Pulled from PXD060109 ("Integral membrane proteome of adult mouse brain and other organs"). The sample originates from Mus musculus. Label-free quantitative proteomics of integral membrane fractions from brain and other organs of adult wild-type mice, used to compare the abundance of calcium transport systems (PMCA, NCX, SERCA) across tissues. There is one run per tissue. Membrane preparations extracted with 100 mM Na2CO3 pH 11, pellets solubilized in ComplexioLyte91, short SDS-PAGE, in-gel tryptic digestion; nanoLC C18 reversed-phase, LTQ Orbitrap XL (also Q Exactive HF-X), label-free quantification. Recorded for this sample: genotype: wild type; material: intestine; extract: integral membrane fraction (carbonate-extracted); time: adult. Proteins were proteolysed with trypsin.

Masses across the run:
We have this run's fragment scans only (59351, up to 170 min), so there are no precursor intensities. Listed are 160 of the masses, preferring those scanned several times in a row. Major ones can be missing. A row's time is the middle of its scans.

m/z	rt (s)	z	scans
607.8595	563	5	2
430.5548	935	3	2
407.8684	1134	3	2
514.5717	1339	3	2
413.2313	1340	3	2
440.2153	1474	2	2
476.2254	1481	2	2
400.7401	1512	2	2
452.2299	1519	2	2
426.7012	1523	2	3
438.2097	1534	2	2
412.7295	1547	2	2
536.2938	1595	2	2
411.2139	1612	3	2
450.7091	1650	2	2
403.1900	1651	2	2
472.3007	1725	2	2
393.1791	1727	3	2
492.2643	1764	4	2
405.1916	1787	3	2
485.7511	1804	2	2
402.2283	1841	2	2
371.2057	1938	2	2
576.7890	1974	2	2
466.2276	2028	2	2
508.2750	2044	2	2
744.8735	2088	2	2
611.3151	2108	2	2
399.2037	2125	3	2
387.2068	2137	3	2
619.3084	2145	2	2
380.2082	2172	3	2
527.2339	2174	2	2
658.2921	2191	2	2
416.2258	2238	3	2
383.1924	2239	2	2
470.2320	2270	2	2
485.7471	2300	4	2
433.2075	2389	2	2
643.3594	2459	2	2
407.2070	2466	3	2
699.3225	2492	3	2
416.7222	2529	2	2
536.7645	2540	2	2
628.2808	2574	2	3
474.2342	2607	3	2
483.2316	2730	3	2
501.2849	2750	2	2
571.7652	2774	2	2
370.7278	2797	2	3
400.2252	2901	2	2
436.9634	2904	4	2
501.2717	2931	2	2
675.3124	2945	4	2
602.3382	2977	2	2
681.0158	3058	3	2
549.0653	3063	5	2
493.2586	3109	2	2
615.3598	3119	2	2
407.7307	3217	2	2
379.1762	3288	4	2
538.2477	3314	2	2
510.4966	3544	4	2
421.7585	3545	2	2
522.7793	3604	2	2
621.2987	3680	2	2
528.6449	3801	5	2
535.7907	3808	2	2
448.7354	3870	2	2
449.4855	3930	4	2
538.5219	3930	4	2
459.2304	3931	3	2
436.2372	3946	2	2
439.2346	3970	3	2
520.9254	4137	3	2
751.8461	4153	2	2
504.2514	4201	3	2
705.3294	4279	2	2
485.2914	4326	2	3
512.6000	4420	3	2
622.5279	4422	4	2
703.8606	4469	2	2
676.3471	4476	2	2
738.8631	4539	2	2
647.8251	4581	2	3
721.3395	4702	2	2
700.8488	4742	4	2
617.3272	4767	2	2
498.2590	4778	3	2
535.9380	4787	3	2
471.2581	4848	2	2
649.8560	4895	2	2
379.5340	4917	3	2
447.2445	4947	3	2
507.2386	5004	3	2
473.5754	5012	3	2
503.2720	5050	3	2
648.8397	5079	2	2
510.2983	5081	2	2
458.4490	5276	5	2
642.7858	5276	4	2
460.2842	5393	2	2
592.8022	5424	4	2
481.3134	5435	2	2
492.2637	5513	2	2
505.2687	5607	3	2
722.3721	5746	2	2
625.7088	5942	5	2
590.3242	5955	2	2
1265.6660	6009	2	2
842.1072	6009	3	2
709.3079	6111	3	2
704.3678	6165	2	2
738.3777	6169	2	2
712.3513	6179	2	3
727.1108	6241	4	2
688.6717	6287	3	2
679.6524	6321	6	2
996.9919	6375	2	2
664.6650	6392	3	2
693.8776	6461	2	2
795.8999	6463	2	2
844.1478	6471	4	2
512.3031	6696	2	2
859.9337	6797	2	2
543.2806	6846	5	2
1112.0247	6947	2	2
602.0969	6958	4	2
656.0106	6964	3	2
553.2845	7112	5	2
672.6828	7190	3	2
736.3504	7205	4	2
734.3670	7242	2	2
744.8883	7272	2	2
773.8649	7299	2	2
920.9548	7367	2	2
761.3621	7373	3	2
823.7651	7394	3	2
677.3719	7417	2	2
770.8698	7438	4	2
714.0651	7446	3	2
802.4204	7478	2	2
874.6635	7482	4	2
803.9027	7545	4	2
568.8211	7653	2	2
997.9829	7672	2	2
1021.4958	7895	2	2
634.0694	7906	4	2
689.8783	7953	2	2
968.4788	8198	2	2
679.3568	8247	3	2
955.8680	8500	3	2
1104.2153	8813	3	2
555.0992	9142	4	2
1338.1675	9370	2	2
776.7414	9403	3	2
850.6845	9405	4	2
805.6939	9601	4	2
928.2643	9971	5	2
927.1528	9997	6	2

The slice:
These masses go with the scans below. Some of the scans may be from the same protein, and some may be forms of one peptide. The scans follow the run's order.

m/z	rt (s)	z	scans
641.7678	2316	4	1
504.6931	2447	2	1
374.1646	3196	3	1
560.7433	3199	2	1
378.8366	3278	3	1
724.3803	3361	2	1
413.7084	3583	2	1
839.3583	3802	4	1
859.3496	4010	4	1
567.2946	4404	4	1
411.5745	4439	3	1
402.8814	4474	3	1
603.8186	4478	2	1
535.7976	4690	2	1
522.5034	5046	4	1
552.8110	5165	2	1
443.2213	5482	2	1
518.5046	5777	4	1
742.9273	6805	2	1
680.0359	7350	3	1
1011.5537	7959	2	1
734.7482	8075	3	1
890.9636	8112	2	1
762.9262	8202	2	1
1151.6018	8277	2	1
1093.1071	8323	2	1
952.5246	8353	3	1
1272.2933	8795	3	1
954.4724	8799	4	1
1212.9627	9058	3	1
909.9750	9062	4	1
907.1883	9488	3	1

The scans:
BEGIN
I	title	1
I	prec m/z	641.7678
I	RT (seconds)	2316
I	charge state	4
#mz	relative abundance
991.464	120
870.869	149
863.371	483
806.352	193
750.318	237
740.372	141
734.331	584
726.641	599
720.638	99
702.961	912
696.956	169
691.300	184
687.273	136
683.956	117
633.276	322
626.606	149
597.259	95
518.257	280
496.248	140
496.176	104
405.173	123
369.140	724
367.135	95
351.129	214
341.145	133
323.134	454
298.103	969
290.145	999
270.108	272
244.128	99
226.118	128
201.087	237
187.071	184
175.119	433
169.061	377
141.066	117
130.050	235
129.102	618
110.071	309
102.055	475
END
Assigned peaks: 175.119 -> y1 +R, 290.145 -> y2 +D, 405.173 -> y3 +D, 518.257 -> y4 +I, 633.276 -> y5 +D, 734.331 -> y6 +T, 863.371 -> y7 +E, 991.464 -> y8 +K, 597.259 -> y10^2+ +SD, 691.300 -> y12^2+ +ST, 806.352 -> y14^2+ +TE, 870.869 -> y15^2+ +E, 626.606 -> y16^3+ +H, 683.956 -> y18^3+ +GD, 702.961 -> y19^3+ +G, 726.641 -> y20^3+ +A, 750.318 -> y21^3+ +A, 187.071 -> b2 +EG, 720.638 -> b21^3+, 169.061 -> b2-H2O, 298.103 -> b3-H2O, 369.140 -> b4-H2O, 102.055 -> a1, 201.087 -> internal-EA, 244.128 -> internal-DK, 367.135 -> internal-GGDH, 110.071 -> immonium H
Hits:
1. EGEAAGGDHETESTSDKETDIDDR (prob. 99%)

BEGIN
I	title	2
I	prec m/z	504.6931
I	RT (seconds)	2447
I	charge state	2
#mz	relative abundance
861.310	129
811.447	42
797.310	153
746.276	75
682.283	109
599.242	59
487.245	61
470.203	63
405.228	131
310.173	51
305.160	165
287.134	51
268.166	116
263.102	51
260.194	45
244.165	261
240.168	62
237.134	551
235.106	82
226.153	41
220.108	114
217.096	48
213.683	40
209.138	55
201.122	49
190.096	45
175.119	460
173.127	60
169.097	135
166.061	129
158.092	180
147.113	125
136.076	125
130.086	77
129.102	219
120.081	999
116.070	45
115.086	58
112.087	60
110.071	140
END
Assigned peaks: 147.113 -> y1 +K, 310.173 -> y2 +Y, 470.203 -> y3 +C[Carbamidomethyl], 599.242 -> y4 +E, 746.276 -> y5 +M[Oxidation], 861.310 -> y6 +D, 263.102 -> b2 +FD, 129.102 -> y1-H2O, 130.086 -> y1-NH3, 682.283 -> y5-CH4SO, 797.310 -> y6-CH4SO, 235.106 -> a2, 120.081 -> immonium F, 136.076 -> immonium Y
Hits:
1. FDM[Oxidation]EC[Carbamidomethyl]YK (prob. 99%)

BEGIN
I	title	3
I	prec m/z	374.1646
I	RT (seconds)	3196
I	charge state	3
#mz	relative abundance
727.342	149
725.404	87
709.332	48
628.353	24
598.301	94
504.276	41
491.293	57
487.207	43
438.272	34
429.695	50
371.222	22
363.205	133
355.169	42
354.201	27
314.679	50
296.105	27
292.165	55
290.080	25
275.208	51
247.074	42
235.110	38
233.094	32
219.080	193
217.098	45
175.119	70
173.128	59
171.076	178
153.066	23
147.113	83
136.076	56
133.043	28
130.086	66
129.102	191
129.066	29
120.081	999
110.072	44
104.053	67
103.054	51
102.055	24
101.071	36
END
Assigned peaks: 147.113 -> y1 +K, 275.208 -> y2 +K, 438.272 -> y3 +Y, 598.301 -> y4 +C[Carbamidomethyl], 727.342 -> y5 +E, 429.695 -> y6^2+ +M, 487.207 -> y7^2+ +D, 129.102 -> y1-H2O, 130.086 -> y1-NH3, 709.332 -> y5-H2O, 355.169 -> y5-H2O^2+, 235.110 -> a2, 219.080 -> internal-DM-CO, 247.074 -> internal-DM, 290.080 -> internal-EC[Carbamidomethyl], 292.165 -> internal-YK, 102.055 -> immonium E, 104.053 -> immonium M, 120.081 -> immonium F, 133.043 -> immonium C(cam), 136.076 -> immonium Y
Hits:
1. FDMEC[Carbamidomethyl]YKK (prob. 99%)

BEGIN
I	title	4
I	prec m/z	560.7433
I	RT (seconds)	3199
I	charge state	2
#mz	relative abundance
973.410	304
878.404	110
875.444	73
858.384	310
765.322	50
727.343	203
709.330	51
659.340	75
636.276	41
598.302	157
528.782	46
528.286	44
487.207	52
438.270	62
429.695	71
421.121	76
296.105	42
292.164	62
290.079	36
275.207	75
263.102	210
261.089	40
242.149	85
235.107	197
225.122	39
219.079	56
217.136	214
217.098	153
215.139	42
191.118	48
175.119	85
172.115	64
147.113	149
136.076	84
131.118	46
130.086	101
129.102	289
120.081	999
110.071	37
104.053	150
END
Same neutral mass as scan 3, at another charge and at about the same time. Shared peaks include scan 3's y1, y2, y3, y4, y5, y6^2+ and y7^2+.
Assigned peaks: 147.113 -> y1 +K, 275.207 -> y2 +K, 438.270 -> y3 +Y, 598.302 -> y4 +C[Carbamidomethyl], 727.343 -> y5 +E, 858.384 -> y6 +M, 429.695 -> y6^2+, 973.410 -> y7 +D, 487.207 -> y7^2+, 263.102 -> b2 +FD, 129.102 -> y1-H2O, 130.086 -> y1-NH3, 709.330 -> y5-H2O, 235.107 -> a2, 261.089 -> internal-ME, 290.079 -> internal-EC[Carbamidomethyl], 292.164 -> internal-YK, 421.121 -> internal-MEC[Carbamidomethyl], 104.053 -> immonium M, 120.081 -> immonium F, 136.076 -> immonium Y
Hits:
1. FDMEC[Carbamidomethyl]YKK (prob. 99%)

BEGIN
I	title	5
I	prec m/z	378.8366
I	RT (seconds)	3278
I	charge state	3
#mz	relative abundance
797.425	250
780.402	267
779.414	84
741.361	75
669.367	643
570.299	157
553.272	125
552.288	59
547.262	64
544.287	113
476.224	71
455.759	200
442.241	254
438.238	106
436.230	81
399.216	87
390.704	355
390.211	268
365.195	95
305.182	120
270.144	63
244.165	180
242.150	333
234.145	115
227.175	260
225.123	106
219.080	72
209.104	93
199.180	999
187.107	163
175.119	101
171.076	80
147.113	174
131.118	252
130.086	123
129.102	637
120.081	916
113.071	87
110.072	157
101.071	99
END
Assigned peaks: 147.113 -> y1 +K, 741.361 -> y5, 129.102 -> y1-H2O, 130.086 -> y1-NH3, 120.081 -> immonium F
Hits:
1. FDMEC[Propionamide]YKK (prob. 35%)
2. anything else (prob. 65%)

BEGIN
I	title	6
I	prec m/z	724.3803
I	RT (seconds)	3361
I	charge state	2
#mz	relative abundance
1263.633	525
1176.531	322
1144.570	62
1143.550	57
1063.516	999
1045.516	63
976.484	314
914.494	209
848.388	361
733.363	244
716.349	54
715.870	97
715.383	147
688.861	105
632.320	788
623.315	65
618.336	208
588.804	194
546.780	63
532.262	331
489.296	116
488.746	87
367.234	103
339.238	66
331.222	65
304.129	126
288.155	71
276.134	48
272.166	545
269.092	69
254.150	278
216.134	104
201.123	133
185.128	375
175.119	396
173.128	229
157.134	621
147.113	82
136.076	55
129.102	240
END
Assigned peaks: 175.119 -> y1 +R, 489.296 -> y3 +WK, 618.336 -> y4 +E, 733.363 -> y5 +D, 848.388 -> y6 +D, 976.484 -> y7 +K, 488.746 -> y7^2+, 1063.516 -> y8 +S, 532.262 -> y8^2+, 588.804 -> y9^2+ +I, 1263.633 -> y10 +S, 632.320 -> y10^2+, 688.861 -> y11^2+ +I, 185.128 -> b2 +AI, 1045.516 -> y8-H2O, 623.315 -> y10-H2O^2+, 254.150 -> b3-H2O, 367.234 -> b4-H2O, 157.134 -> a2, 715.870 -> parent-NH3^2+, 173.128 -> internal-IS-CO, 201.123 -> internal-IS, 216.134 -> internal-SK, 288.155 -> internal-SIS
Hits:
1. AISISKDDEWKR (prob. 99%)

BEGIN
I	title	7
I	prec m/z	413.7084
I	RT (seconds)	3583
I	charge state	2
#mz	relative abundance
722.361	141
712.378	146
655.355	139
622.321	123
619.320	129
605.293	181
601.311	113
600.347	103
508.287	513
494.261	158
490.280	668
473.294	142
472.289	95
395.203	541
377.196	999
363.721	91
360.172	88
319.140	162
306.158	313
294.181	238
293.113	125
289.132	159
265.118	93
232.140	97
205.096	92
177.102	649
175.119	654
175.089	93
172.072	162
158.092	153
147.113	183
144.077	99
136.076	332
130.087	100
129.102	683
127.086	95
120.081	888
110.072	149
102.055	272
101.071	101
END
Assigned peaks: 147.113 -> y1 +K, 294.181 -> y2 +F, 494.261 -> y4 +AE, 622.321 -> y5 +Q, 205.096 -> b2 +GF, 129.102 -> y1-H2O, 130.087 -> y1-NH3, 605.293 -> y5-NH3, 177.102 -> a2, 101.071 -> immonium Q, 102.055 -> immonium E, 120.081 -> immonium F
Hits:
1. GFQAEFK (prob. 70%)
2. anything else (prob. 30%)

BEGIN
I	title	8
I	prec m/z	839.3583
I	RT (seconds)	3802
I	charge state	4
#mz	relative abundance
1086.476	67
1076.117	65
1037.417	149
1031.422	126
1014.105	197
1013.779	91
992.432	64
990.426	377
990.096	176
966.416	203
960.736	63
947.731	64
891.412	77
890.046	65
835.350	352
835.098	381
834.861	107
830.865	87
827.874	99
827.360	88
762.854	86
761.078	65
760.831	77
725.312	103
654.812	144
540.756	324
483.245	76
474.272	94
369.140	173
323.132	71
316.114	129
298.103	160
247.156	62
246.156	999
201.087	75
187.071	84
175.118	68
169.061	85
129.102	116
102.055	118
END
Relative to scan 1, this peptide measures about 790.36 Da heavier. Recurring here: scan 1's b2 and y1. Shifted by that mass, divided by the ion's charge: that scan's y10^2+ to 992.432 (y17^2+ here), y12^2+ to 1086.476 (y19^2+ here), y16^3+ to 890.046 (y23^3+ here), y19^3+ to 966.416 (y26^3+ here), y20^3+ to 990.096 (y27^3+ here).
Assigned peaks: 175.118 -> y1 +R, 246.156 -> y2 +A, 474.272 -> y4 +LD, 483.245 -> y8^2+, 540.756 -> y9^2+ +D, 654.812 -> y11^2+ +ID, 762.854 -> y13^2+ +TD, 827.360 -> y14^2+ +E, 891.412 -> y15^2+ +K, 992.432 -> y17^2+ +SD, 1086.476 -> y19^2+ +ST, 890.046 -> y23^3+, 966.416 -> y26^3+ +GGD, 990.096 -> y27^3+ +A, 1013.779 -> y28^3+ +A, 187.071 -> b2 +EG, 316.114 -> b3 +E, 169.061 -> b2-H2O, 298.103 -> b3-H2O, 369.140 -> b4-H2O, 102.055 -> a1, 834.861 -> parent-H2O^4+, 835.098 -> parent-NH3^4+, 201.087 -> internal-EA, 835.350 -> parent-NH3^4+ isotope, 990.426 -> y27^3+ isotope, 1014.105 -> y28^3+ isotope
Hits:
1. EGEAAGGDHETESTSDKETDIDDRYGDLDAR (prob. 99%)

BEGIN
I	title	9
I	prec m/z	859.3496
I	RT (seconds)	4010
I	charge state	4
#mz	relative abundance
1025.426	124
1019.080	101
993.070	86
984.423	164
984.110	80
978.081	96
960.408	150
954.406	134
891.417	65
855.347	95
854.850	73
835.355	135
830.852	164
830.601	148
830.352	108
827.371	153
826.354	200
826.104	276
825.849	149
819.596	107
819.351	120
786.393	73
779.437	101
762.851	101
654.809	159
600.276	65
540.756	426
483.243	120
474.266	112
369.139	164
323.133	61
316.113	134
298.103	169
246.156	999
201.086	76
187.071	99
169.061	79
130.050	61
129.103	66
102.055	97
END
Assigned peaks: 246.156 -> y2 +AR, 474.266 -> y4 +LD, 483.243 -> y8^2+, 540.756 -> y9^2+ +D, 654.809 -> y11^2+ +ID, 762.851 -> y13^2+ +TD, 827.371 -> y14^2+ +E, 891.417 -> y15^2+ +K, 993.070 -> y26^3+, 187.071 -> b2 +EG, 316.113 -> b3 +E, 169.061 -> b2-H2O, 298.103 -> b3-H2O, 369.139 -> b4-H2O, 102.055 -> a1, 854.850 -> parent-H2O^4+, 201.086 -> internal-EA
Hits:
1. EGEAAGGDHETES[Phospho]TSDKETDIDDRYGDLDAR (prob. 40%)
2. EGEAAGGDHETESTS[Phospho]DKETDIDDRYGDLDAR (prob. 30%)
3. EGEAAGGDHET[Phospho]ESTSDKETDIDDRYGDLDAR (prob. 10%)
4. EGEAAGGDHETEST[Phospho]SDKETDIDDRYGDLDAR (prob. 10%)
Too few site-determining ions to place the modification firmly.

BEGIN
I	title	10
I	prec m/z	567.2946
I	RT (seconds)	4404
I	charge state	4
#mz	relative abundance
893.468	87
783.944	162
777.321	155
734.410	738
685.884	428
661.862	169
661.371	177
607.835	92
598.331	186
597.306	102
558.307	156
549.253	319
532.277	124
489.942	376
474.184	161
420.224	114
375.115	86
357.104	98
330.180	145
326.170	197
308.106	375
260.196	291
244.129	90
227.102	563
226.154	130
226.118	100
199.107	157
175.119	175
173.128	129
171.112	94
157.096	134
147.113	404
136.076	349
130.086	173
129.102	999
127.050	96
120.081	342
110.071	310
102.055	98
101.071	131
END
Assigned peaks: 147.113 -> y1 +K, 685.884 -> y12^2+, 734.410 -> y13^2+ +P, 489.942 -> y13^3+, 783.944 -> y14^2+ +V, 598.331 -> y16^3+ +PE, 375.115 -> b4, 474.184 -> b5 +V, 129.102 -> y1-H2O, 130.086 -> y1-NH3, 357.104 -> b4-H2O, 326.170 -> internal-VPE, 102.055 -> immonium E
Hits:
1. GDSDVPEVPPSSDRTPEILKK (prob. 90%)

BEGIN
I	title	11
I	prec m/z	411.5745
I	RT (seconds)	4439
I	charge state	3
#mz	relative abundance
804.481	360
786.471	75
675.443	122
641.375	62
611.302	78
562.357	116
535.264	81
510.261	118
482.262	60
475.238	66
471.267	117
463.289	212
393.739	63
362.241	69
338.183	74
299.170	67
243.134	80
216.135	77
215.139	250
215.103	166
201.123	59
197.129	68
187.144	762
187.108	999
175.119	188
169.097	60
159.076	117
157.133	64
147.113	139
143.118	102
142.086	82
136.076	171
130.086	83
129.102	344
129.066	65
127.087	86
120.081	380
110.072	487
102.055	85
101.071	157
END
Assigned peaks: 147.113 -> y1 +K, 362.241 -> y3 +SK, 463.289 -> y4 +T, 562.357 -> y5 +V, 675.443 -> y6 +L, 804.481 -> y7 +E, 215.103 -> b2 +DV, 129.102 -> y1-H2O, 130.086 -> y1-NH3, 786.471 -> y7-H2O, 393.739 -> y7-H2O^2+, 187.108 -> a2, 102.055 -> immonium E
Hits:
1. DVTIELVTSKK (prob. 99%)

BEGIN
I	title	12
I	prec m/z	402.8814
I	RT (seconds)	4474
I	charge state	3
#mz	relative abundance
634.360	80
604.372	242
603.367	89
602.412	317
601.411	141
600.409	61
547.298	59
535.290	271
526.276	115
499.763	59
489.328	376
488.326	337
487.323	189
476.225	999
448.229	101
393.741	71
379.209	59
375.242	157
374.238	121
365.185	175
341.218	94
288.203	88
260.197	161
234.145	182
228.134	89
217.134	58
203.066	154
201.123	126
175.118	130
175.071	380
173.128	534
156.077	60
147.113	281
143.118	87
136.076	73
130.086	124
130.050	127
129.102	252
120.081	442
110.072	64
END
Assigned peaks: 147.113 -> y1 +K, 234.145 -> y2 +S, 365.185 -> y3 +M, 535.290 -> y5 +GI, 634.360 -> y6 +V, 476.225 -> b4, 129.102 -> y1-H2O, 130.086 -> y1-NH3, 448.229 -> a4, 120.081 -> immonium F
Hits:
1. RDFGPVGIMSK (prob. 99%)

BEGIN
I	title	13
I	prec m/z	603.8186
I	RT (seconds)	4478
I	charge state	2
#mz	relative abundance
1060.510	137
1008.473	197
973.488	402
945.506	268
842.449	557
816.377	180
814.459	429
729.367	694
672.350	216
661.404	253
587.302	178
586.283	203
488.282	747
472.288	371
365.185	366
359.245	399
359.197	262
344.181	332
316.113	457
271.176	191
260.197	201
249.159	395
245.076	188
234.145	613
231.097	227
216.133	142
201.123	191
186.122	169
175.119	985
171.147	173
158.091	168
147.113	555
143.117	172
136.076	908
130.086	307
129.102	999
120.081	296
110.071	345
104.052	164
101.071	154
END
The same neutral mass as scan 12, in a different charge state and at about the same time. Shared peaks include that scan's y1, y2 and y3.
Assigned peaks: 147.113 -> y1 +K, 234.145 -> y2 +S, 365.185 -> y3 +M, 672.350 -> b6, 729.367 -> b7 +G, 842.449 -> b8 +I, 973.488 -> b9 +M, 129.102 -> y1-H2O, 130.086 -> y1-NH3, 216.133 -> y2-H2O, 814.459 -> a8, 104.052 -> immonium M, 120.081 -> immonium F
Hits:
1. RDFGPVGIMSK (prob. 99%)

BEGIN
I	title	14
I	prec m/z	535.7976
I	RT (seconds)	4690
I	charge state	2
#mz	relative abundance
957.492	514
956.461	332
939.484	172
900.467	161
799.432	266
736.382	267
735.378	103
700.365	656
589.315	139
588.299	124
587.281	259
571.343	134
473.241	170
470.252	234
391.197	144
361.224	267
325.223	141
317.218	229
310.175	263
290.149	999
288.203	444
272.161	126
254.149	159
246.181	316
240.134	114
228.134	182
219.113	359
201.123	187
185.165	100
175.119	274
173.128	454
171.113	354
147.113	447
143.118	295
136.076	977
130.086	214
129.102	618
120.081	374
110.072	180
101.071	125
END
Assigned peaks: 147.113 -> y1 +K, 310.175 -> y2 +Y, 473.241 -> y3 +Y, 587.281 -> y4 +N, 700.365 -> y5 +L, 799.432 -> y6 +V, 957.492 -> y8 +GT, 171.113 -> b2 +LG, 272.161 -> b3 +T, 129.102 -> y1-H2O, 130.086 -> y1-NH3, 939.484 -> y8-H2O, 470.252 -> y8-H2O^2+, 254.149 -> b3-H2O, 143.118 -> a2, 173.128 -> internal-TV-CO, 201.123 -> internal-TV, 228.134 -> internal-LN, 391.197 -> internal-LNY, 136.076 -> immonium Y
Hits:
1. LGTVLNYYK (prob. 99%)

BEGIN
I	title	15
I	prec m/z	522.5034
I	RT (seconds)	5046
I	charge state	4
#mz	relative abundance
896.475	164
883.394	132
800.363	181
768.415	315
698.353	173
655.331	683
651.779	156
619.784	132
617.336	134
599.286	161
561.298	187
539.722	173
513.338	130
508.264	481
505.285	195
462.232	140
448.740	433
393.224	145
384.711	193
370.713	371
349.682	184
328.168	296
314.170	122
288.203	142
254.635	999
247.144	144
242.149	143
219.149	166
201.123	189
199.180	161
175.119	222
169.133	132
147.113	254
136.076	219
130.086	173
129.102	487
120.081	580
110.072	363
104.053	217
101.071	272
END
Assigned peaks: 147.113 -> y1 +K, 462.232 -> y4 +NNS, 599.286 -> y5 +H, 800.363 -> y7 +NS, 539.722 -> y9^2+ +MM[Oxidation], 508.264 -> b4, 254.635 -> b4^2+, 655.331 -> b5 +F, 328.168 -> b5^2+, 768.415 -> b6 +L, 384.711 -> b6^2+, 896.475 -> b7 +Q, 448.740 -> b7^2+, 505.285 -> b8^2+ +L, 129.102 -> y1-H2O, 130.086 -> y1-NH3, 651.779 -> y11-NH3^2+, 242.149 -> internal-LQ, 101.071 -> immonium Q, 104.053 -> immonium M, 110.072 -> immonium H, 120.081 -> immonium F
Hits:
1. HRVDFLQLMM[Oxidation]NSHNNSK (prob. 65%)
2. HRVDFLQLM[Oxidation]MNSHNNSK (prob. 35%)
Too few site-determining ions to place the modification firmly.

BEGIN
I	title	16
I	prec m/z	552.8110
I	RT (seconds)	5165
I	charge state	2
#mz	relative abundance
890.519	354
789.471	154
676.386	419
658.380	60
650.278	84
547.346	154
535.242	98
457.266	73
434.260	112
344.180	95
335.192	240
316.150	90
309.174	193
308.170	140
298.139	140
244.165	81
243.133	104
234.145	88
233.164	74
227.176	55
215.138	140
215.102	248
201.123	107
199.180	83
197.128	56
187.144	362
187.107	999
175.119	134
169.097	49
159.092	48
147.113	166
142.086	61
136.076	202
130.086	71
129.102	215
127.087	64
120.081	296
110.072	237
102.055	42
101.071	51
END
Against scan 11, this peptide measures about 128.09 Da lighter. Shared peaks include scan 11's b2 and y1. Shifted by that mass: scan 11's y3 to 234.145 (y2 here), y4 to 335.192 (y3 here), y5 to 434.260 (y4 here), y6 to 547.346 (y5 here), y7 to 676.386 (y6 here).
Assigned peaks: 147.113 -> y1 +K, 234.145 -> y2 +S, 335.192 -> y3 +T, 434.260 -> y4 +V, 547.346 -> y5 +L, 676.386 -> y6 +E, 789.471 -> y7 +I, 890.519 -> y8 +T, 215.102 -> b2 +DV, 316.150 -> b3 +T, 129.102 -> y1-H2O, 130.086 -> y1-NH3, 658.380 -> y6-H2O, 298.139 -> b3-H2O, 187.107 -> a2, 187.144 -> internal-TI-CO, 197.128 -> internal-TI-H2O, 201.123 -> internal-VT, 215.138 -> internal-TI, 243.133 -> internal-IE, 344.180 -> internal-TIE, 457.266 -> internal-TIEL, 102.055 -> immonium E
Hits:
1. DVTIELVTSK (prob. 99%)

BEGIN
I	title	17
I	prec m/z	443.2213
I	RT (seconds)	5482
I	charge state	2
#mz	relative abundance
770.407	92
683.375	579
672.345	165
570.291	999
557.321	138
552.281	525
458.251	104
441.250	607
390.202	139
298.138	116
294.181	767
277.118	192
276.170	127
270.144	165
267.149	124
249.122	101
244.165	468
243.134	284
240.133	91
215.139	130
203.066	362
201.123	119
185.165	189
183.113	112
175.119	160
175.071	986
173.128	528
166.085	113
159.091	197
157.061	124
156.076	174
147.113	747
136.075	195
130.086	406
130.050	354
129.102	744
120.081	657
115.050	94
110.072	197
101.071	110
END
Assigned peaks: 147.113 -> y1 +K, 294.181 -> y2 +F, 441.250 -> y3 +F, 570.291 -> y4 +E, 683.375 -> y5 +I, 770.407 -> y6 +S, 203.066 -> b2 +DS, 129.102 -> y1-H2O, 130.086 -> y1-NH3, 276.170 -> y2-H2O, 552.281 -> y4-H2O, 298.138 -> b3-H2O, 175.071 -> a2, 173.128 -> internal-SI-CO, 183.113 -> internal-SI-H2O, 201.123 -> internal-SI, 215.139 -> internal-IE-CO, 243.134 -> internal-IE, 249.122 -> internal-EF-CO, 277.118 -> internal-EF, 390.202 -> internal-IEF, 120.081 -> immonium F
Hits:
1. DSIEFFK (prob. 99%)

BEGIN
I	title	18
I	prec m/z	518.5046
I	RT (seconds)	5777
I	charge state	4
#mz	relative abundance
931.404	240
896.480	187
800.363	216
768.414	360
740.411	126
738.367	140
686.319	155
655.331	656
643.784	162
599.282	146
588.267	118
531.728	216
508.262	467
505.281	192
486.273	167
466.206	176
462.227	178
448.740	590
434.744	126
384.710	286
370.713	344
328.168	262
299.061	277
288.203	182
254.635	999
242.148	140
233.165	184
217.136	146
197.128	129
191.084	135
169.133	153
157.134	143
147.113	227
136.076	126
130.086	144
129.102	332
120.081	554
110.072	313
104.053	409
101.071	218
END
Assigned peaks: 147.113 -> y1 +K, 462.227 -> y4 +NNS, 599.282 -> y5 +H, 686.319 -> y6 +S, 800.363 -> y7 +N, 931.404 -> y8 +M, 466.206 -> y8^2+, 531.728 -> y9^2+ +M, 588.267 -> y10^2+ +L, 508.262 -> b4, 254.635 -> b4^2+, 655.331 -> b5 +F, 328.168 -> b5^2+, 768.414 -> b6 +L, 384.710 -> b6^2+, 896.480 -> b7 +Q, 448.740 -> b7^2+, 505.281 -> b8^2+ +L, 129.102 -> y1-H2O, 130.086 -> y1-NH3, 643.784 -> y11-NH3^2+, 242.148 -> internal-LQ, 486.273 -> internal-LQLM, 101.071 -> immonium Q, 104.053 -> immonium M, 110.072 -> immonium H, 120.081 -> immonium F
Hits:
1. HRVDFLQLMMNSHNNSK (prob. 99%)

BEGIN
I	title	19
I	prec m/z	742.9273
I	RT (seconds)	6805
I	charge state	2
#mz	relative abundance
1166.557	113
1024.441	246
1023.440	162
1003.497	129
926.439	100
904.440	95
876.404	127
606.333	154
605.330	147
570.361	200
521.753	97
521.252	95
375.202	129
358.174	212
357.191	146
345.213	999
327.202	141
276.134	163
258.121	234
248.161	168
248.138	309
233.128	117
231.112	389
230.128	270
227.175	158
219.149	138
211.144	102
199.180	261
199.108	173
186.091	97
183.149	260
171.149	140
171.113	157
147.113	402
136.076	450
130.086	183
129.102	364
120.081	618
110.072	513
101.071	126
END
Assigned peaks: 147.113 -> y1 +K, 570.361 -> y5, 227.175 -> b2 +LL, 129.102 -> y1-H2O, 130.086 -> y1-NH3, 199.180 -> a2, 327.202 -> internal-VLN, 101.071 -> immonium Q, 120.081 -> immonium F
Hits:
1. LLFDGLQQPVLNK (prob. 90%)

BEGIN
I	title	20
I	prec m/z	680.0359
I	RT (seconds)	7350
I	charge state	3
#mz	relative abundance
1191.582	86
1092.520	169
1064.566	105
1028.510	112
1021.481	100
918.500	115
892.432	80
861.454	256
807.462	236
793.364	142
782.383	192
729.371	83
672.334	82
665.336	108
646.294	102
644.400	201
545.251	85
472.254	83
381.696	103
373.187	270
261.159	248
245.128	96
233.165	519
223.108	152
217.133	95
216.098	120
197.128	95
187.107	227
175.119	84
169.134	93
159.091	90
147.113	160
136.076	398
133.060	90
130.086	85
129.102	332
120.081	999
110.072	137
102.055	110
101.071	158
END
Assigned peaks: 147.113 -> y1 +K, 644.400 -> y6, 807.462 -> y7 +Y, 1064.566 -> y9 +EQ, 665.336 -> b5, 381.696 -> b6^2+ +P, 861.454 -> b7 +V, 129.102 -> y1-H2O, 130.086 -> y1-NH3, 918.500 -> y8-NH3, 373.187 -> b6-NH3^2+, 169.134 -> internal-PV-CO, 197.128 -> internal-PV, 217.133 -> internal-FP-CO, 245.128 -> internal-FP, 101.071 -> immonium Q, 102.055 -> immonium E, 120.081 -> immonium F, 136.076 -> immonium Y
Hits:
1. LKEM[Oxidation]FPVIEQYGDILVK (prob. 90%)
Probable second peptide in the scan: FLSQPFQVAEVFTGHM[Oxidation]GK, 3+, precursor 680.34. Ions: 261.159 -> b2, 545.251 -> y5, 646.294 -> y6, 793.364 -> y7, 892.432 -> y8, 1021.481 -> y9, 1092.520 -> y10, 1191.582 -> y11

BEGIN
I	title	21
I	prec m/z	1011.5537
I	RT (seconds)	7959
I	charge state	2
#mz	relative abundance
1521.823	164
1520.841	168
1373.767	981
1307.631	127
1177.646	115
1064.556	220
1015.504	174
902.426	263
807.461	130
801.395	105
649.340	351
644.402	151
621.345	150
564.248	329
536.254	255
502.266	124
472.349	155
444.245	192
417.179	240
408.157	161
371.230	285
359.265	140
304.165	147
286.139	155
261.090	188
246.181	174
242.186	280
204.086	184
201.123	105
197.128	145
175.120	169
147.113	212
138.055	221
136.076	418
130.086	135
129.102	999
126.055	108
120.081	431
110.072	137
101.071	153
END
Compared with scan 20, this peptide measures about 15.99 Da lighter. Shared peaks include scan 20's y1, y6, y7 and y9. Shifted by that mass: that scan's b5 to 649.340.
Assigned peaks: 147.113 -> y1 +K, 246.181 -> y2 +V, 359.265 -> y3 +L, 472.349 -> y4 +I, 644.402 -> y6 +GD, 807.461 -> y7 +Y, 1064.556 -> y9 +EQ, 1177.646 -> y10 +I, 1373.767 -> y12 +PV, 1520.841 -> y13 +F, 242.186 -> b2 +LK, 371.230 -> b3 +E, 502.266 -> b4 +M, 649.340 -> b5 +F, 129.102 -> y1-H2O, 130.086 -> y1-NH3, 621.345 -> a5, 197.128 -> internal-PV, 261.090 -> internal-EM, 286.139 -> internal-GDI, 408.157 -> internal-EMF, 536.254 -> internal-KEMF, 101.071 -> immonium Q, 120.081 -> immonium F, 136.076 -> immonium Y
Hits:
1. LKEMFPVIEQYGDILVK (prob. 99%)

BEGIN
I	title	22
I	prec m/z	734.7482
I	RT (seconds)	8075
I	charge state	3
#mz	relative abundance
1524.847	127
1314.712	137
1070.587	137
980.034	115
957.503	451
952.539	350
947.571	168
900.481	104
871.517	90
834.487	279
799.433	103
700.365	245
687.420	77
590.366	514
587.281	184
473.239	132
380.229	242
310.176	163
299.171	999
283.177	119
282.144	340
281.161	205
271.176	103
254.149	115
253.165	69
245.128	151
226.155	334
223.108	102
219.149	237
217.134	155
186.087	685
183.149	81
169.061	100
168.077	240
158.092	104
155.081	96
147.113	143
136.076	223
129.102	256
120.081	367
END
Relative to scan 14, the neutral mass is about 1131.64 Da heavier. Shared peaks include that scan's y1, y2, y3, y4, y5, y6 and y8.
Assigned peaks: 147.113 -> y1 +K, 310.176 -> y2 +Y, 473.239 -> y3 +Y, 587.281 -> y4 +N, 700.365 -> y5 +L, 799.433 -> y6 +V, 900.481 -> y7 +T, 957.503 -> y8 +G, 1070.587 -> y9 +L, 1314.712 -> y11 +PF, 1524.847 -> y13 +PL, 952.539 -> y17^2+, 186.087 -> b2 +QG, 299.171 -> b3 +I, 129.102 -> y1-H2O, 168.077 -> b2-H2O, 169.061 -> b2-NH3, 281.161 -> b3-H2O, 282.144 -> b3-NH3, 158.092 -> a2, 271.176 -> a3, 155.081 -> internal-PG, 217.134 -> internal-PF-CO, 226.155 -> internal-PK, 245.128 -> internal-PF, 283.177 -> internal-GPK, 380.229 -> internal-PGPK, 590.366 -> internal-PGPKPL, 120.081 -> immonium F, 136.076 -> immonium Y
Hits:
1. QGIPGPKPLPFLGTVLNYYK (prob. 99%)

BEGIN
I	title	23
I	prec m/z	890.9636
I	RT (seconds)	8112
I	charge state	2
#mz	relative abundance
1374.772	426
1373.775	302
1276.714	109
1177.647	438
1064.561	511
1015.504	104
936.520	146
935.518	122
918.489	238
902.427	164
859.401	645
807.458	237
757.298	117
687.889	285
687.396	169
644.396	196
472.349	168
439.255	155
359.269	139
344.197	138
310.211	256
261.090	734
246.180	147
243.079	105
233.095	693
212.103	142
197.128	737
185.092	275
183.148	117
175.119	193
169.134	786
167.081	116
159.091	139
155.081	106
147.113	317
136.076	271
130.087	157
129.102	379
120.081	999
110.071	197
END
Relative to scan 21, this peptide measures about 241.18 Da lighter. Shared peaks include scan 21's y2, y3, y4, y6, y7, y9, y10 and y12. Moved by the same mass: that scan's b4 to 261.090 (b2 here).
Assigned peaks: 147.113 -> y1 +K, 246.180 -> y2 +V, 359.269 -> y3 +L, 472.349 -> y4 +I, 644.396 -> y6 +GD, 807.458 -> y7 +Y, 935.518 -> y8 +Q, 1064.561 -> y9 +E, 1177.647 -> y10 +I, 1276.714 -> y11 +V, 1373.775 -> y12 +P, 261.090 -> b2 +EM, 129.102 -> y1-H2O, 130.087 -> y1-NH3, 918.489 -> y8-NH3, 243.079 -> b2-H2O, 233.095 -> a2, 169.134 -> internal-PV-CO, 197.128 -> internal-PV, 310.211 -> internal-PVI, 344.197 -> internal-FPV, 439.255 -> internal-PVIE, 120.081 -> immonium F, 136.076 -> immonium Y, 1374.772 -> y12 isotope
Hits:
1. EMFPVIEQYGDILVK (prob. 99%)

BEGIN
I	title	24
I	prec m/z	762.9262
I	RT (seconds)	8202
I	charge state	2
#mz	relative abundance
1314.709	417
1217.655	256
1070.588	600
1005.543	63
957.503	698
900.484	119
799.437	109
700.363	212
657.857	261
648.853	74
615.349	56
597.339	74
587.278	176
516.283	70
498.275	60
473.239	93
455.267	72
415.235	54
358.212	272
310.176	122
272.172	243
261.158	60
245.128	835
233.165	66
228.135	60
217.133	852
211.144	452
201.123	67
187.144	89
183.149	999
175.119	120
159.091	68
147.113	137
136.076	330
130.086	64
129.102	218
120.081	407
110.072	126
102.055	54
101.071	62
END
Relative to scan 14, the neutral mass is about 454.26 Da heavier. The peaks in common include scan 14's y1, y2, y3, y4, y5, y6 and y8.
Assigned peaks: 147.113 -> y1 +K, 310.176 -> y2 +Y, 473.239 -> y3 +Y, 587.278 -> y4 +N, 700.363 -> y5 +L, 799.437 -> y6 +V, 900.484 -> y7 +T, 957.503 -> y8 +G, 1070.588 -> y9 +L, 1217.655 -> y10 +F, 1314.709 -> y11 +P, 657.857 -> y11^2+, 211.144 -> b2 +PL, 455.267 -> b4 +PF, 129.102 -> y1-H2O, 130.086 -> y1-NH3, 648.853 -> y11-H2O^2+, 183.149 -> a2, 201.123 -> internal-TV, 217.133 -> internal-PF-CO, 228.135 -> internal-LN, 233.165 -> internal-FL-CO, 245.128 -> internal-PF, 261.158 -> internal-FL, 358.212 -> internal-LPF, 415.235 -> internal-PFLG, 516.283 -> internal-PFLGT, 615.349 -> internal-PFLGTV, 120.081 -> immonium F, 136.076 -> immonium Y
Hits:
1. PLPFLGTVLNYYK (prob. 99%)

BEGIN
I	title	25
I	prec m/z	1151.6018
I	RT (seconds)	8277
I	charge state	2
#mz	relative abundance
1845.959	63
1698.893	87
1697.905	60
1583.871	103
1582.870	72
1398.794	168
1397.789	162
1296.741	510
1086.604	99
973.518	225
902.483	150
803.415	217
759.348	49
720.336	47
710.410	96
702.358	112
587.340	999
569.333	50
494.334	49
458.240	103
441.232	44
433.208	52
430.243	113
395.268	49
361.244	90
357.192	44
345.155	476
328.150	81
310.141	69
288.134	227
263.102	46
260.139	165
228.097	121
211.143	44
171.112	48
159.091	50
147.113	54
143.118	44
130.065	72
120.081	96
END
Assigned peaks: 147.113 -> y1 +K, 361.244 -> y3 +TI, 587.340 -> y5 +PE, 803.415 -> y7 +TD, 902.483 -> y8 +V, 973.518 -> y9 +A, 1086.604 -> y10 +L, 1296.741 -> y12 +PL, 1397.789 -> y13 +T, 1582.870 -> y15 +GQ, 1697.905 -> y16 +D, 288.134 -> b2 +TW, 345.155 -> b3 +G, 458.240 -> b4 +L, 720.336 -> b6 +FD, 569.333 -> y5-H2O, 759.348 -> b7-H2O, 260.139 -> a2, 430.243 -> a4, 143.118 -> internal-GL-CO, 171.112 -> internal-GL, 211.143 -> internal-PL, 263.102 -> internal-FD, 310.141 -> internal-PET-H2O, 328.150 -> internal-PET, 357.192 -> internal-WGL, 395.268 -> internal-PLLA, 433.208 -> internal-GLFD, 441.232 -> internal-PETI, 494.334 -> internal-PLLAV, 120.081 -> immonium F, 159.091 -> immonium W, 1398.794 -> y13 isotope, 1583.871 -> y15 isotope, 1698.893 -> y16 isotope
Hits:
1. TWGLFDGQTPLLAVTDPETIK (prob. 99%)

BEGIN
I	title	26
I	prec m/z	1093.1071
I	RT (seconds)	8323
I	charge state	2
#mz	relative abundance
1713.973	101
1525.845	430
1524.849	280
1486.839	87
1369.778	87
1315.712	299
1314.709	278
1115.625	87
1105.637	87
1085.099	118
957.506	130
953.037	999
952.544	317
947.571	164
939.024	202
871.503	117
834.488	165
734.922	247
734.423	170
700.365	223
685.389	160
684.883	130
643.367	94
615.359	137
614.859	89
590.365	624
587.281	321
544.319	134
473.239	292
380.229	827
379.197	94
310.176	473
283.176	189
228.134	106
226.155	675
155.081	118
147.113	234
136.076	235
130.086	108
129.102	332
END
Relative to scan 22, the neutral mass is about 17.02 Da lighter. The peaks in common include that scan's y2, y3, y4, y5, y8, y11, y13 and y17^2+.
Assigned peaks: 147.113 -> y1 +K, 310.176 -> y2 +Y, 473.239 -> y3 +Y, 587.281 -> y4 +N, 700.365 -> y5 +L, 957.506 -> y8 +GTV, 1314.709 -> y11 +PFL, 1524.849 -> y13 +PL, 952.544 -> y17^2+, 379.197 -> b4, 871.503 -> b9, 1115.625 -> b11 +PF, 614.859 -> b12^2+ +L, 643.367 -> b13^2+ +G, 129.102 -> y1-H2O, 130.086 -> y1-NH3, 684.883 -> b14-H2O^2+, 734.423 -> b15-H2O^2+, 155.081 -> internal-PG, 226.155 -> internal-PK, 228.134 -> internal-LN, 283.176 -> internal-GPK, 380.229 -> internal-PGPK, 590.365 -> internal-PGPKPL, 136.076 -> immonium Y, 685.389 -> b14-H2O^2+ isotope, 734.922 -> b15-H2O^2+ isotope, 1315.712 -> y11 isotope, 1525.845 -> y13 isotope
Hits:
1. [Gln->pyro-Glu]-QGIPGPKPLPFLGTVLNYYK (prob. 99%)

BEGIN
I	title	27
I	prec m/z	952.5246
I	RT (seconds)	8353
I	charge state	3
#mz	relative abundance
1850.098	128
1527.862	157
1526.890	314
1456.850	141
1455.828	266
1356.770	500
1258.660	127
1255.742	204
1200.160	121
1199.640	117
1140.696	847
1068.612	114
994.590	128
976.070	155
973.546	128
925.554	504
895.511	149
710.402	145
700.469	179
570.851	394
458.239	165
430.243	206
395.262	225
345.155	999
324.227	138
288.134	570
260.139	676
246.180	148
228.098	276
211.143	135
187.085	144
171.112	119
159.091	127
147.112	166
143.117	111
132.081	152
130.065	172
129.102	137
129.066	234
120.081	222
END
Against scan 25, the neutral mass is about 553.36 Da heavier. Recurring here: scan 25's b2, b3, b4 and y1. Moved by the same mass: that scan's y5 to 1140.696 (y10 here), y7 to 1356.770 (y12 here), y8 to 1455.828 (y13 here), y12 to 1850.098 (y17 here).
Assigned peaks: 147.112 -> y1 +K, 246.180 -> y2 +V, 700.469 -> y6, 1140.696 -> y10, 570.851 -> y10^2+, 1356.770 -> y12 +TD, 1455.828 -> y13 +V, 1850.098 -> y17, 925.554 -> y17^2+, 976.070 -> y18^2+ +T, 1068.612 -> y20^2+ +GQ, 288.134 -> b2 +TW, 345.155 -> b3 +G, 458.239 -> b4 +L, 129.102 -> y1-H2O, 260.139 -> a2, 430.243 -> a4, 143.117 -> internal-GL-CO, 171.112 -> internal-GL, 211.143 -> internal-PL, 324.227 -> internal-PLL, 395.262 -> internal-PLLA, 120.081 -> immonium F, 159.091 -> immonium W
Hits:
1. TWGLFDGQTPLLAVTDPETIKNVLVK (prob. 99%)

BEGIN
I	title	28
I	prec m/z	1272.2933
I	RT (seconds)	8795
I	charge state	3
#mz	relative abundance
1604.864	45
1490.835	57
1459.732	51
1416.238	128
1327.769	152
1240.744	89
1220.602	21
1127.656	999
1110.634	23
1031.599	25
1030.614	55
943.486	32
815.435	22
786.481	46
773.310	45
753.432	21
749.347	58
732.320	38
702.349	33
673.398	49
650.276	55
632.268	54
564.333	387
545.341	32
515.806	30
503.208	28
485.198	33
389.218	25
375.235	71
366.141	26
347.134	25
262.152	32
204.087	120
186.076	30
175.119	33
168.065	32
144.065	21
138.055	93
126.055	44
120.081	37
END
Assigned peaks: 175.119 -> y1 +R, 262.152 -> y2 +S, 375.235 -> y3 +L, 545.341 -> y5 +AV, 673.398 -> y6 +Q, 786.481 -> y7 +L, 515.806 -> y9^2+ +PF, 1127.656 -> y10 +P, 564.333 -> y10^2+, 1240.744 -> y11 +L, 1327.769 -> y12 +S, 1490.835 -> y13 +Y, 1604.864 -> y14 +N, 503.208 -> b5, 650.276 -> b6 +F, 749.347 -> b7 +V, 1110.634 -> y10-NH3, 485.198 -> b5-H2O, 632.268 -> b6-H2O, 732.320 -> b7-NH3, 389.218 -> internal-LFQ, 702.349 -> internal-PSELFQ, 120.081 -> immonium F
Hits:
1. SDVNSFVTEC[Carbamidomethyl]EPSELFQLQNYSLPPFLQAVLSR (prob. 90%)

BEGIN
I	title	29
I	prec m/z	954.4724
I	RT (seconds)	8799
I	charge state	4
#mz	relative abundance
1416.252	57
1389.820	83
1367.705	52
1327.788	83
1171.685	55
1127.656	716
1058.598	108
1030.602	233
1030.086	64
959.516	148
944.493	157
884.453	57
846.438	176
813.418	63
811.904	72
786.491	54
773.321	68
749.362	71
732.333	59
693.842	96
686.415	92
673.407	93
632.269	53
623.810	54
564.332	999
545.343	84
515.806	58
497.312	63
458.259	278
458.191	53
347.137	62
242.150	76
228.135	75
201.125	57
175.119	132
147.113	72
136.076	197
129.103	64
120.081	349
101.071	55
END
The same neutral mass as scan 28, in a different charge state and at about the same time. The peaks in common include scan 28's y1, y5, y6, y7, y9^2+, y10, y10^2+ and y12.
Assigned peaks: 175.119 -> y1 +R, 545.343 -> y5, 673.407 -> y6 +Q, 786.491 -> y7 +L, 1030.602 -> y9 +PF, 515.806 -> y9^2+, 1127.656 -> y10 +P, 564.332 -> y10^2+, 1327.788 -> y12 +SL, 632.269 -> b6-H2O, 732.333 -> b7-NH3, 201.125 -> internal-VT, 242.150 -> internal-QL, 101.071 -> immonium Q, 120.081 -> immonium F, 136.076 -> immonium Y
Hits:
1. SDVNSFVTEC[Carbamidomethyl]EPSELFQLQNYSLPPFLQAVLSR (prob. 60%)
2. anything else (prob. 40%)

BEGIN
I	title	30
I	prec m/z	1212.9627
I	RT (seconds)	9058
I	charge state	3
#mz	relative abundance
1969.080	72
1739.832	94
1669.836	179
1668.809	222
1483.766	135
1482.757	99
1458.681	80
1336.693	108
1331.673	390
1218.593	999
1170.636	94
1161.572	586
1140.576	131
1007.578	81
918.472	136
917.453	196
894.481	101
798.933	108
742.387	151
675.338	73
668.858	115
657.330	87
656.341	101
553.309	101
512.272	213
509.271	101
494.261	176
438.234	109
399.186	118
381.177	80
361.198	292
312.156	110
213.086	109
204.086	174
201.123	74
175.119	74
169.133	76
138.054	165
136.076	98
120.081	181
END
Assigned peaks: 438.234 -> y4, 509.271 -> y5 +A, 656.341 -> y6 +F, 917.453 -> y9 +GGF, 1161.572 -> y11 +PF, 1218.593 -> y12 +G, 1331.673 -> y13 +I, 657.330 -> y13-H2O^2+, 213.086 -> b2-H2O, 312.156 -> b3-H2O, 399.186 -> b4-H2O, 512.272 -> b5-H2O, 675.338 -> b6-H2O, 1482.757 -> b28-NH3^2+, 201.123 -> internal-TV, 120.081 -> immonium F, 136.076 -> immonium Y
Hits:
1. ETVSLYPFQIHSIALSTFASLIGPFGGFFASGFK (prob. 60%)
2. anything else (prob. 40%)

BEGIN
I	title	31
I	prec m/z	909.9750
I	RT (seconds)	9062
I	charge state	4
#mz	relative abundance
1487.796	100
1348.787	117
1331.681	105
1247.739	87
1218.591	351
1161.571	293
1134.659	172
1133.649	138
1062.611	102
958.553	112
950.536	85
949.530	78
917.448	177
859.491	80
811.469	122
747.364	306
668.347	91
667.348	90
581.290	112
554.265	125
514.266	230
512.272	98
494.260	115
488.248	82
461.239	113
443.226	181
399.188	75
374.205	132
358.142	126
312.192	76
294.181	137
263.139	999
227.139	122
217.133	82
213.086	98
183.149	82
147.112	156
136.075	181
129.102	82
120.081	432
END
Assigned peaks: 147.112 -> y1 +K, 294.181 -> y2 +F, 917.448 -> y9, 1161.571 -> y11 +PF, 581.290 -> y11^2+, 1218.591 -> y12 +G, 1331.681 -> y13 +I, 129.102 -> y1-H2O, 213.086 -> b2-H2O, 399.188 -> b4-H2O, 512.272 -> b5-H2O, 374.205 -> internal-LYP, 461.239 -> internal-SLYP, 120.081 -> immonium F, 136.075 -> immonium Y
Hits:
1. ETVSLYPFQIHSIALSTFASLIGPFGGFFASGFK (prob. 60%)
2. anything else (prob. 40%)

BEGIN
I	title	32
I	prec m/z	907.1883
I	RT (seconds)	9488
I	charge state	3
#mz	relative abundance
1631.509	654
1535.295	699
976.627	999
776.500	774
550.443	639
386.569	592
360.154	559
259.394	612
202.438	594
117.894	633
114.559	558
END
Assigned peaks: 776.500 -> y6, 976.627 -> y8 +IS, 360.154 -> b3 +MDL
Hits:
1. MDLVSALSLETWVLLAISLVLLYR picked at isotope +1 (prob. 30%)
2. anything else (prob. 70%)

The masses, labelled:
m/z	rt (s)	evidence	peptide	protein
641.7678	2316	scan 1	EGEAAGGDHETESTSDKETDIDDR	Cds1
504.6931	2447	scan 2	FDM[Oxidation]EC[Carbamidomethyl]YK	Cyp3a11
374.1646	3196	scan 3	FDMEC[Carbamidomethyl]YKK	Cyp3a11
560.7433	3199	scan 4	FDMEC[Carbamidomethyl]YKK	Cyp3a11
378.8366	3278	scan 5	FDMEC[Propionamide]YKK (only a guess)	Cyp3a11, if the peptide is right
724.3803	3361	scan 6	AISISKDDEWKR	Cyp3a11
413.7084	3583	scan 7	GFQAEFK (uncertain)	Sectm1b, if the peptide is right
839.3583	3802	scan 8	EGEAAGGDHETESTSDKETDIDDRYGDLDAR	Cds1
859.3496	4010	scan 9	EGEAAGGDHETES[Phospho]TSDKETDIDDRYGDLDAR (site uncertain)	Cds1
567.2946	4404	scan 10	GDSDVPEVPPSSDRTPEILKK	Cds1
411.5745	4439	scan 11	DVTIELVTSKK	Sectm1b
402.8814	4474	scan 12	RDFGPVGIMSK	Cyp3a11
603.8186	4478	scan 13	RDFGPVGIMSK	Cyp3a11
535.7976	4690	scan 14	LGTVLNYYK	Cyp3a11 (or a close relative)
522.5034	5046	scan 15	HRVDFLQLMM[Oxidation]NSHNNSK (site uncertain)	Cyp3a11
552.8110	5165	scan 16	DVTIELVTSK	Sectm1b
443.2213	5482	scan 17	DSIEFFK	Cyp3a11 (or a close relative)
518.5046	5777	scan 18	HRVDFLQLMMNSHNNSK	Cyp3a11
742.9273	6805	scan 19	LLFDGLQQPVLNK	Snx14
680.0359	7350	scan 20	LKEM[Oxidation]FPVIEQYGDILVK	Cyp3a11 (or a close relative)
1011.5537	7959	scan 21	LKEMFPVIEQYGDILVK	Cyp3a11 (or a close relative)
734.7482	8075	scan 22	QGIPGPKPLPFLGTVLNYYK	Cyp3a11 (or a close relative)
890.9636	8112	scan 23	EMFPVIEQYGDILVK	Cyp3a11 (or a close relative)
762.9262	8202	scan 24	PLPFLGTVLNYYK	Cyp3a11 (or a close relative)
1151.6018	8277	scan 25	TWGLFDGQTPLLAVTDPETIK	Cyp3a11
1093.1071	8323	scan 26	[Gln->pyro-Glu]-QGIPGPKPLPFLGTVLNYYK	Cyp3a11 (or a close relative)
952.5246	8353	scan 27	TWGLFDGQTPLLAVTDPETIKNVLVK	Cyp3a11
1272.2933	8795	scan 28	SDVNSFVTEC[Carbamidomethyl]EPSELFQLQNYSLPPFLQAVLSR	Cds1
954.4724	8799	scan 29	SDVNSFVTEC[Carbamidomethyl]EPSELFQLQNYSLPPFLQAVLSR (uncertain)	Cds1, if the peptide is right
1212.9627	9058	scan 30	ETVSLYPFQIHSIALSTFASLIGPFGGFFASGFK (uncertain)	Cds1, if the peptide is right
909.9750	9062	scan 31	ETVSLYPFQIHSIALSTFASLIGPFGGFFASGFK (uncertain)	Cds1, if the peptide is right
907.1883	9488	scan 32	MDLVSALSLETWVLLAISLVLLYR picked at isotope +1 (only a guess)	Cyp3a11, if the peptide is right

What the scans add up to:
- Scans 1, 8, 9, 10 and 28: 4 peptides of Phosphatidate cytidylyltransferase 1 (Cds1, P98191). These scans cover residues 23-74 and 312-344 of its 461 residues. Scans 29, 30 and 31 may belong here too.
- Scans 2, 3, 4, 6, 12, 13, 14, 15, 17, 18, 20, 21, 22, 23, 24, 25, 26 and 27: 13 peptides of Cytochrome P450 3A11 (Cyp3a11, Q64459). These scans cover residues 36-55, 60-67, 71-96, 106-128, 142-158, 244-250 and 267-283 of its 504 residues. 6 of the peptides could also come from a close relative. Scans 5 and 32 may belong here too.
- Scans 11 and 16: 2 peptides of Protein K-12 (Sectm1b, Q9D966). These scans cover residues 63-73 of its 212 residues. Scan 7 may belong here too.